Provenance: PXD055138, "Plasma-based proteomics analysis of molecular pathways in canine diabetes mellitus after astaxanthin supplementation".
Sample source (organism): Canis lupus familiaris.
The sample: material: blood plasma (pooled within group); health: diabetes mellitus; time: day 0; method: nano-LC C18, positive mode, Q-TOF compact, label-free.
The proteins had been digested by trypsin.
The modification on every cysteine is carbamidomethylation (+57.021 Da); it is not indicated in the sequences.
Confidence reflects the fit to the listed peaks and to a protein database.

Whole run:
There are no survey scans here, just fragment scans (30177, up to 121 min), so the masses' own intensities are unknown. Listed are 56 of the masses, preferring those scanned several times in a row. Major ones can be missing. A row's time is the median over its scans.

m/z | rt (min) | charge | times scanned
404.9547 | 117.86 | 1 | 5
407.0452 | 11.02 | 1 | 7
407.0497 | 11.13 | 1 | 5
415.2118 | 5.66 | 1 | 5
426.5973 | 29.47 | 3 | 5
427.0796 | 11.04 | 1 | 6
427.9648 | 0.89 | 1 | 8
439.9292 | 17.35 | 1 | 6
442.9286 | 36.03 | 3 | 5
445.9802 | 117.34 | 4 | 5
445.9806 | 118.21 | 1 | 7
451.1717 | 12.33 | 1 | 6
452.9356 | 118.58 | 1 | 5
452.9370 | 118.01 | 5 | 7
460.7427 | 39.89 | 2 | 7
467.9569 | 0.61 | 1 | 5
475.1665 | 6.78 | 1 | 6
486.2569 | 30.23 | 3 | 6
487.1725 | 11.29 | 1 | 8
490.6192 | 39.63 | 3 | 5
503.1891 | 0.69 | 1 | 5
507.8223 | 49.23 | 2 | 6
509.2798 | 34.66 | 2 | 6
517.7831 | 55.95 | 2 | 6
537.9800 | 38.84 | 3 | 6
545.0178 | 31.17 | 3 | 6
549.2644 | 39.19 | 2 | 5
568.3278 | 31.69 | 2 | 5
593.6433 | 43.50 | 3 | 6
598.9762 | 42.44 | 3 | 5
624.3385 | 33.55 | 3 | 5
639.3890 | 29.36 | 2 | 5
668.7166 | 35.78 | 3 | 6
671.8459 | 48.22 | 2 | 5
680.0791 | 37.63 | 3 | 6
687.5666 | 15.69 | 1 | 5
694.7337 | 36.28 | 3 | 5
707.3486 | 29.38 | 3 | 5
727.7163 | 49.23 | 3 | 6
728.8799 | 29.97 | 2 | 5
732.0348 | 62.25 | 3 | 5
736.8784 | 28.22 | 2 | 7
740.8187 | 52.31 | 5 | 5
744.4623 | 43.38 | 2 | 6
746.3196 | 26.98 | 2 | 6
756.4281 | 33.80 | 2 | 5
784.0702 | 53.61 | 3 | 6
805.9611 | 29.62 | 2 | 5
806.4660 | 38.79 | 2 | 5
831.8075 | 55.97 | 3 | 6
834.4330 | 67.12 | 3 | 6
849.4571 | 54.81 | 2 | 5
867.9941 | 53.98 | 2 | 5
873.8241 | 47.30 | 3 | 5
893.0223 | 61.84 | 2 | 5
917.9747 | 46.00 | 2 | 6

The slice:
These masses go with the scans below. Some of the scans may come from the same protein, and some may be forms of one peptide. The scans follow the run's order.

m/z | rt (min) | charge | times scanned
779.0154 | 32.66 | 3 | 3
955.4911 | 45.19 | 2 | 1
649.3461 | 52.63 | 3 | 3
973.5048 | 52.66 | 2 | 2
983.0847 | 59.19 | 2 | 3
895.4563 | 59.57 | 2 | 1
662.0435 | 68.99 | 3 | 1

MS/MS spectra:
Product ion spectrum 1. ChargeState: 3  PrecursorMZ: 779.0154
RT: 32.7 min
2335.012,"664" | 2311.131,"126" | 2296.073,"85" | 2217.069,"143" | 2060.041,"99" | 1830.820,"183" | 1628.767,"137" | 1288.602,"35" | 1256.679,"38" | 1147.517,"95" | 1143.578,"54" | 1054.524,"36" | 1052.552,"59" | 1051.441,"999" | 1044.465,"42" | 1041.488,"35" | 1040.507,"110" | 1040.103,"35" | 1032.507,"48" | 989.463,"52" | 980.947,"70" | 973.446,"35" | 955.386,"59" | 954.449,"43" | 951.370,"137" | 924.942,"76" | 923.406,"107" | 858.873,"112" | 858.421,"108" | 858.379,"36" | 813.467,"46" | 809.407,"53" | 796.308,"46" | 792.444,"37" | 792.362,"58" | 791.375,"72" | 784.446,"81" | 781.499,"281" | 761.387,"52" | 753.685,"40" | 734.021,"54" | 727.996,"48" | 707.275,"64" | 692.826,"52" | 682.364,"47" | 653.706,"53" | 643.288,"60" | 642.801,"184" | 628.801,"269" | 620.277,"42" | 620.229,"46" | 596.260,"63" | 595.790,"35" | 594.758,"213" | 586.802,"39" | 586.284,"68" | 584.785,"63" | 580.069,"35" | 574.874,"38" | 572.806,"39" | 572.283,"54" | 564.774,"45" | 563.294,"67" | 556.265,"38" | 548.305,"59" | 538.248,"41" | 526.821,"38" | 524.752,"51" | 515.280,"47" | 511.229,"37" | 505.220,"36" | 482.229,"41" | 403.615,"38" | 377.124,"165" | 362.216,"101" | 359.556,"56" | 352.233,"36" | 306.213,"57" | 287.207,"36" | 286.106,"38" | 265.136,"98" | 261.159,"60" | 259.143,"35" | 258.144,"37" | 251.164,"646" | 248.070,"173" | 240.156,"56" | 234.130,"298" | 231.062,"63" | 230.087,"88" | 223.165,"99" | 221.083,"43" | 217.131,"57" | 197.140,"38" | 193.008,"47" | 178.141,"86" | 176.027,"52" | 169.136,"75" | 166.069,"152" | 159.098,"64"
Top hit: SCEKDSPFPVHPGTAECCTR, 0.90
From: Vitamin D-binding protein (GC, A0A8P0TJY2)
Assignments: [(248.070, "b2"), (259.143, "y2-NH3"), (377.124, "b3"), (505.220, "b4"), (594.758, "y10 2+"), (620.229, "b5"), (642.801, "b11 2+"), (692.826, "y12 2+"), (707.275, "b6"), (796.308, "y6"), (858.379, "y15 2+"), (923.406, "a8"), (951.370, "b8"), (1044.465, "y18 2+"), (1051.441, "y9"), (1147.517, "b10"), (1628.767, "y14"), (1830.820, "y16"), (2335.012, "parent")]

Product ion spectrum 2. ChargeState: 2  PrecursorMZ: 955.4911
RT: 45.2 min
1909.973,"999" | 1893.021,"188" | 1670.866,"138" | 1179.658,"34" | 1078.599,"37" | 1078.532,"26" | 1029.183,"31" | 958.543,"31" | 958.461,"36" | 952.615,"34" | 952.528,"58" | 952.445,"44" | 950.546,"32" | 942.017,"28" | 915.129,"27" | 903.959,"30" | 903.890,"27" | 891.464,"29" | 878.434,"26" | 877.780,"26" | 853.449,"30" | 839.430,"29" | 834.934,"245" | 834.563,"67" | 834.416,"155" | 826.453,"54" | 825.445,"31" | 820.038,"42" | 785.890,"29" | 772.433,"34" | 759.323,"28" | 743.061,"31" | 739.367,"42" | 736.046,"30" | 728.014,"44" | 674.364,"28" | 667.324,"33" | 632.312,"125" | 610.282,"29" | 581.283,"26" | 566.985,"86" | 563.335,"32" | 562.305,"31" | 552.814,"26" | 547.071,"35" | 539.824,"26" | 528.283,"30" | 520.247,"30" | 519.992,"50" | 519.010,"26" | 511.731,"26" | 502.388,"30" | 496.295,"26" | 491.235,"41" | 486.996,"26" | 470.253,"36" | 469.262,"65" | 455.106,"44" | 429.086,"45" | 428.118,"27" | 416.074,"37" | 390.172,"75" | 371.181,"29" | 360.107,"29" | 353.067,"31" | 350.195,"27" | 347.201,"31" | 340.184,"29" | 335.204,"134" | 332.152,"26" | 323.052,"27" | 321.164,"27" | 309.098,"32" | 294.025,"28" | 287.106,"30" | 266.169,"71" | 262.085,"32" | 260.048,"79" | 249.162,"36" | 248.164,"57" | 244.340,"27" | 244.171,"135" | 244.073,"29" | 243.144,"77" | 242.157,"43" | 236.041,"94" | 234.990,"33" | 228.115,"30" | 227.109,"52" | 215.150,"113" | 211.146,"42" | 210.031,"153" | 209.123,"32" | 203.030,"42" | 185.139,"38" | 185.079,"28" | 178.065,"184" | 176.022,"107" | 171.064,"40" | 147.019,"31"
Top hit: ELPEYTVKICDNLSTK, 0.70; else other, 0.30
From: Vitamin D-binding protein (GC, A0A8P0TJY2), if the peptide is right
Assignments: [(248.164, "y2"), (335.204, "y3"), (340.184, "b3"), (528.283, "b9-H2O 2+"), (562.305, "y5"), (632.312, "b5"), (785.890, "y13 2+"), (825.445, "y14-H2O 2+"), (834.416, "y14 2+"), (1078.532, "y9"), (1909.973, "parent")]

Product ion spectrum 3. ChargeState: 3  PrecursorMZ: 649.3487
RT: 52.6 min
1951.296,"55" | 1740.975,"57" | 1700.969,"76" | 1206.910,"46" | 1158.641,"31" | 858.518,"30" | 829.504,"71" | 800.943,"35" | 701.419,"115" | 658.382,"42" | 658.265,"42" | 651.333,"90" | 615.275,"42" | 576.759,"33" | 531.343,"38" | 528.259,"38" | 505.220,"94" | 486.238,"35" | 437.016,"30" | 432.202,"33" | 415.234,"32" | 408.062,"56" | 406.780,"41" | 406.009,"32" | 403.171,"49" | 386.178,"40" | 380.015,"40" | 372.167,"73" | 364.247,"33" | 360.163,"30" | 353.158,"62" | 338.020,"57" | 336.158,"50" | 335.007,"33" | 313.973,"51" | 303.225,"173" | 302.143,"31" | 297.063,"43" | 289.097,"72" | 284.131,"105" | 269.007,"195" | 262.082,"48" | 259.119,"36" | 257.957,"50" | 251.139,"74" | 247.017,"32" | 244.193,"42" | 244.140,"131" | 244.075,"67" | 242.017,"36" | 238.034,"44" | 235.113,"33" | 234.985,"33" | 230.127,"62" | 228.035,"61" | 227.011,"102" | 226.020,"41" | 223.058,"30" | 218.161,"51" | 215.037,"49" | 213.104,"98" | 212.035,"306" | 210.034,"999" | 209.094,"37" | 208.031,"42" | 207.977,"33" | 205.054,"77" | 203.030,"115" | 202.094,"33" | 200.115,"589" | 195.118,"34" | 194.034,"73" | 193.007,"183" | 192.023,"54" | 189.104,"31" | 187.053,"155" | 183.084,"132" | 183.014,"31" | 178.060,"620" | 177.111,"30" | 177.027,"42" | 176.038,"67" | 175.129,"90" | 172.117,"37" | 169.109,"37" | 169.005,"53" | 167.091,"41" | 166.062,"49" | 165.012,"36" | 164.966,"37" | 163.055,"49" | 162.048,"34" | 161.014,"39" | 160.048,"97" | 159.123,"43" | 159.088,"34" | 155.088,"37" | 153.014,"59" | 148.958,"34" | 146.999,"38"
Top hit: AQFPDASATDLQGLIDKR, 0.90
From: Vitamin D-binding protein (GC, A0A8P0TJY2)
Assignments: [(183.084, "b2-NH3"), (303.225, "y2"), (415.234, "y7 2+"), (531.343, "y4"), (701.419, "y6"), (829.504, "y7"), (1158.641, "y10")]

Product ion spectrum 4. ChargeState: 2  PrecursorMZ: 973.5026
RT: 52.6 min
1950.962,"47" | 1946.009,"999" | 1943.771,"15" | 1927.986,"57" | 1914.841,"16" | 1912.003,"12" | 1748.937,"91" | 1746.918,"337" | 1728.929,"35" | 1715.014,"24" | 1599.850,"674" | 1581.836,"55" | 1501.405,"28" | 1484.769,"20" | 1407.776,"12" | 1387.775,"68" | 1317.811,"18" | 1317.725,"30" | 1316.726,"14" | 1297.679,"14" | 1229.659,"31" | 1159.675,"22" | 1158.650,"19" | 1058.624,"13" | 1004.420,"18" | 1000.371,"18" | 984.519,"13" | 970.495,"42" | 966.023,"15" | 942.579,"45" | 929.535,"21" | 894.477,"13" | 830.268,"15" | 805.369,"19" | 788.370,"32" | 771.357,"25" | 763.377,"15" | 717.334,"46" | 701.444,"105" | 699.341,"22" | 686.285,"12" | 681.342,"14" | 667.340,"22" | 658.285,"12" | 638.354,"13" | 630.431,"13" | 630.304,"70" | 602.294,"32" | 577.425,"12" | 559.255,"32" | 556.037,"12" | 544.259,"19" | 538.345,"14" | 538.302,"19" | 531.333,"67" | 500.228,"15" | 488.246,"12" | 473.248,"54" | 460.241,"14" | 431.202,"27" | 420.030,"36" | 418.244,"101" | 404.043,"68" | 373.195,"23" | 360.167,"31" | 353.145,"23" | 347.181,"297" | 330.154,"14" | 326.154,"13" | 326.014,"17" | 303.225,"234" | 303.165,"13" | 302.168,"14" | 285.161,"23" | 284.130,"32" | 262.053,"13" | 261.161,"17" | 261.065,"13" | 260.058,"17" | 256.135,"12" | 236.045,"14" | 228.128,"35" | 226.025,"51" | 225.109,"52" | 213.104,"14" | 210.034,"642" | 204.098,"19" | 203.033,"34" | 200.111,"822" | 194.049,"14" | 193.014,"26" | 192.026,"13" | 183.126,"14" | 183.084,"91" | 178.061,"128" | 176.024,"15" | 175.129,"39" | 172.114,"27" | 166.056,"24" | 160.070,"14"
The same neutral mass as scan 3, in a different charge state and at about the same time. The peaks in common include scan 3's y2, y4 and y10.
Top hit: AQFPDASATDLQGLIDKR, 0.90
From: Vitamin D-binding protein (GC, A0A8P0TJY2)
Assignments: [(172.114, "a2"), (183.084, "b2-NH3"), (200.111, "b2"), (284.130, "int. PDA"), (303.225, "y2"), (330.154, "b3-NH3"), (347.181, "b3"), (373.195, "int. QFP"), (418.244, "y3"), (431.202, "int. FPDA"), (531.333, "y4"), (559.255, "b5"), (602.294, "a6"), (630.304, "b6"), (699.341, "b7-H2O"), (701.444, "y6"), (717.334, "b7"), (771.357, "b8-NH3"), (788.370, "b8"), (942.579, "y8"), (1004.420, "b10"), (1158.650, "y10"), (1229.659, "y11"), (1316.726, "y12"), (1387.775, "y13"), (1484.769, "y14-H2O"), (1581.836, "y15-H2O"), (1599.850, "y15"), (1728.929, "y16-H2O"), (1746.918, "y16"), (1946.009, "parent")]

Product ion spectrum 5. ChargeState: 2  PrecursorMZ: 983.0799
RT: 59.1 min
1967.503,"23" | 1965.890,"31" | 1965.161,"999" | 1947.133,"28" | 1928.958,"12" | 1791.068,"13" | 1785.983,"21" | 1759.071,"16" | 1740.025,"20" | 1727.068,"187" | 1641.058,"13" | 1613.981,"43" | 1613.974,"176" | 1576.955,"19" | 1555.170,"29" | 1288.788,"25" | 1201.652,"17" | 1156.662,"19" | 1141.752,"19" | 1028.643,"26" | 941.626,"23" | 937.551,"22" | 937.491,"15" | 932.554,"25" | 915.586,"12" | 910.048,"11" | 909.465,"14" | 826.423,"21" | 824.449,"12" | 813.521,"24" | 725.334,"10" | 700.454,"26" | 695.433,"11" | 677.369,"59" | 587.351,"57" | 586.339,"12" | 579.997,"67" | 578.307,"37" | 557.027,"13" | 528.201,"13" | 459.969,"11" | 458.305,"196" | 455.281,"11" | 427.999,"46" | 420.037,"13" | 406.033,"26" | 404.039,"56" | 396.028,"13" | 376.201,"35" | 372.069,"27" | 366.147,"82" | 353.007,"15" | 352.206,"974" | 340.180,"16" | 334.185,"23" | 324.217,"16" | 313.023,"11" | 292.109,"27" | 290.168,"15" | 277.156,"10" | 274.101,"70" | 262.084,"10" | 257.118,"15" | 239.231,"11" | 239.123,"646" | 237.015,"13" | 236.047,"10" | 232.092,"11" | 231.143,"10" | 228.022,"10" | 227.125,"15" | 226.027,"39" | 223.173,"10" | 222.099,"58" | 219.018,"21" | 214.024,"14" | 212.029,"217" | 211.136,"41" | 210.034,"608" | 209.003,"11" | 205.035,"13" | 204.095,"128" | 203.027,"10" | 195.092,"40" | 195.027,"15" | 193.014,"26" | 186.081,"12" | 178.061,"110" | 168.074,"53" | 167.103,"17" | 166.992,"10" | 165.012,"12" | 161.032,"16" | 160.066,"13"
Top hit: THLPEVFLSKILEPTLK, 0.98
From: Vitamin D-binding protein (GC, A0A8P0TJY2)
Assignments: [(239.123, "b2"), (324.217, "a3"), (334.185, "b3-H2O"), (352.206, "b3"), (458.305, "y4"), (578.307, "b5"), (586.339, "int. PEVFL"), (587.351, "y5"), (677.369, "b6"), (700.454, "y6"), (813.521, "y7"), (824.449, "b7"), (910.048, "b16 2+"), (932.554, "y16 2+"), (937.551, "b8"), (941.626, "y8"), (1028.643, "y9"), (1141.752, "y10"), (1288.788, "y11"), (1613.974, "y14"), (1727.068, "y15"), (1965.161, "parent")]

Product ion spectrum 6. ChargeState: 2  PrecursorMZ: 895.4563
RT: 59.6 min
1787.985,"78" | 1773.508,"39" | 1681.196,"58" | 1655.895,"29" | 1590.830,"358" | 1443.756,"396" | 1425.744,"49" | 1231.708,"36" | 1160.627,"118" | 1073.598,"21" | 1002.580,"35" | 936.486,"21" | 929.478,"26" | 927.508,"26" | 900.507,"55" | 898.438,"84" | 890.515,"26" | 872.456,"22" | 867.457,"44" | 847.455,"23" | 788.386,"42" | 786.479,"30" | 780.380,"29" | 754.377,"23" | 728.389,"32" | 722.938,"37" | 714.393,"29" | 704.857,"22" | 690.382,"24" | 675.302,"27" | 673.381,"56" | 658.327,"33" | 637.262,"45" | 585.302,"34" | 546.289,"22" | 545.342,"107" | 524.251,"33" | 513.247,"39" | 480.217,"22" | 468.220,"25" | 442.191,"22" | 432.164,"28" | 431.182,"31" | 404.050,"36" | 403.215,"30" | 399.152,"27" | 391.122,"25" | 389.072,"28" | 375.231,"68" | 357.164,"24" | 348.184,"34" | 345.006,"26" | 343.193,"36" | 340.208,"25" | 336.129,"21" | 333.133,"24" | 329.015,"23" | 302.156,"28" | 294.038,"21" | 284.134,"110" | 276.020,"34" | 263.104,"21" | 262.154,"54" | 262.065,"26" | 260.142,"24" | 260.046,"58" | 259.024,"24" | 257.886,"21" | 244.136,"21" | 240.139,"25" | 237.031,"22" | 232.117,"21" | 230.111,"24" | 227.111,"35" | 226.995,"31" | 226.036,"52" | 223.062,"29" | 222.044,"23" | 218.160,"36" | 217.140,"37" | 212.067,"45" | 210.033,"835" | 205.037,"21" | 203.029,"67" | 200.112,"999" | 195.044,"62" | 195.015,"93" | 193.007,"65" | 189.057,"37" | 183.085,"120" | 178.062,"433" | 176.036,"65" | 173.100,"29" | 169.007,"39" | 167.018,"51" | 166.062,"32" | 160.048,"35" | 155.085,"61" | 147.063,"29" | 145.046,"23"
Relative to scan 4, the neutral mass is about 156.09 Da lighter. Shared peaks include scan 4's b2 and b8. Shifted by that mass: scan 4's y3 to 262.154 (y2 here), y4 to 375.231 (y3 here), y6 to 545.342 (y5 here), y8 to 786.479 (y7 here), y10 to 1002.580 (y9 here).
Top hit: AQFPDASATDLQGLIDK, 0.99
From: Vitamin D-binding protein (GC, A0A8P0TJY2)
Assignments: [(183.085, "b2-NH3"), (200.112, "b2"), (244.136, "y2-H2O"), (262.154, "y2"), (375.231, "y3"), (545.342, "y5"), (673.381, "y6"), (786.479, "y7"), (788.386, "b8"), (1002.580, "y9"), (1073.598, "y10"), (1160.627, "y11"), (1231.708, "y12"), (1425.744, "y14-H2O"), (1443.756, "y14"), (1590.830, "y15")]

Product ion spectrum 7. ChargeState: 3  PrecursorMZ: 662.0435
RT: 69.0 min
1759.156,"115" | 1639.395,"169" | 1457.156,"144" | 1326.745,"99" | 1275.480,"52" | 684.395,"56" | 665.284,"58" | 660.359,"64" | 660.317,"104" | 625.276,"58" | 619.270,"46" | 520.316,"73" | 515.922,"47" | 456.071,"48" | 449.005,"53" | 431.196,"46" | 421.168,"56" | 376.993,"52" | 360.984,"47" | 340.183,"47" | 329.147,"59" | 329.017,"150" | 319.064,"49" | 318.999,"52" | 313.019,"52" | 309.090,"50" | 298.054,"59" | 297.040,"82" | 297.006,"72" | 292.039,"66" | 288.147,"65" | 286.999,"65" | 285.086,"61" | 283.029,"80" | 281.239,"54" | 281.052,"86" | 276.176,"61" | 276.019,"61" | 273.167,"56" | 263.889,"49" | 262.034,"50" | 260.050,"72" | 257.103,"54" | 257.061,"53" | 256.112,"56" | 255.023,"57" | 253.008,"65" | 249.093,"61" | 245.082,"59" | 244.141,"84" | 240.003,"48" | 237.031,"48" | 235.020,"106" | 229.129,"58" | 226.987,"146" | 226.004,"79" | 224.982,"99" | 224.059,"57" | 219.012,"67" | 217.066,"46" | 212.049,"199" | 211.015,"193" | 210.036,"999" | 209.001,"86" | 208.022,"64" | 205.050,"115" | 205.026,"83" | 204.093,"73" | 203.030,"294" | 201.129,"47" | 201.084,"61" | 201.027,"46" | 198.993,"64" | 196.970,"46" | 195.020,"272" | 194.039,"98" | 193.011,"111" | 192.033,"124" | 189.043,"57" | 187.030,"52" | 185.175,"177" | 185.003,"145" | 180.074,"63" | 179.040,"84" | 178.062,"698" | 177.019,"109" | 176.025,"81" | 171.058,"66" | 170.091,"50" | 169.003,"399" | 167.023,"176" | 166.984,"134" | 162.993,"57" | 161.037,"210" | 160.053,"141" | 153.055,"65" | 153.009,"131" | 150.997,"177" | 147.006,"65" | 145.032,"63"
Top hit: unknown

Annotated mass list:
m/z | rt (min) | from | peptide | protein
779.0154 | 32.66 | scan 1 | SCEKDSPFPVHPGTAECCTR | Vitamin D-binding protein (A0A8P0TJY2)
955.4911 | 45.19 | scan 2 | ELPEYTVKICDNLSTK (uncertain) | Vitamin D-binding protein (A0A8P0TJY2), if the peptide is right
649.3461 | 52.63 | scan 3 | AQFPDASATDLQGLIDKR | Vitamin D-binding protein (A0A8P0TJY2)
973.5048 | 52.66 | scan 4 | AQFPDASATDLQGLIDKR | Vitamin D-binding protein (A0A8P0TJY2)
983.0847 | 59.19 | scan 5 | THLPEVFLSKILEPTLK | Vitamin D-binding protein (A0A8P0TJY2)
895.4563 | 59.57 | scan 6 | AQFPDASATDLQGLIDK | Vitamin D-binding protein (A0A8P0TJY2)
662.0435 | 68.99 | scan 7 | unknown | -

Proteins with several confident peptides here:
- Scans 1, 3, 4, 5 and 6: 4 peptides of Vitamin D-binding protein (GC, A0A8P0TJY2). These scans cover residues 112-131, 371-387 and 445-462 of its 491 residues. Scan 2 may belong here too.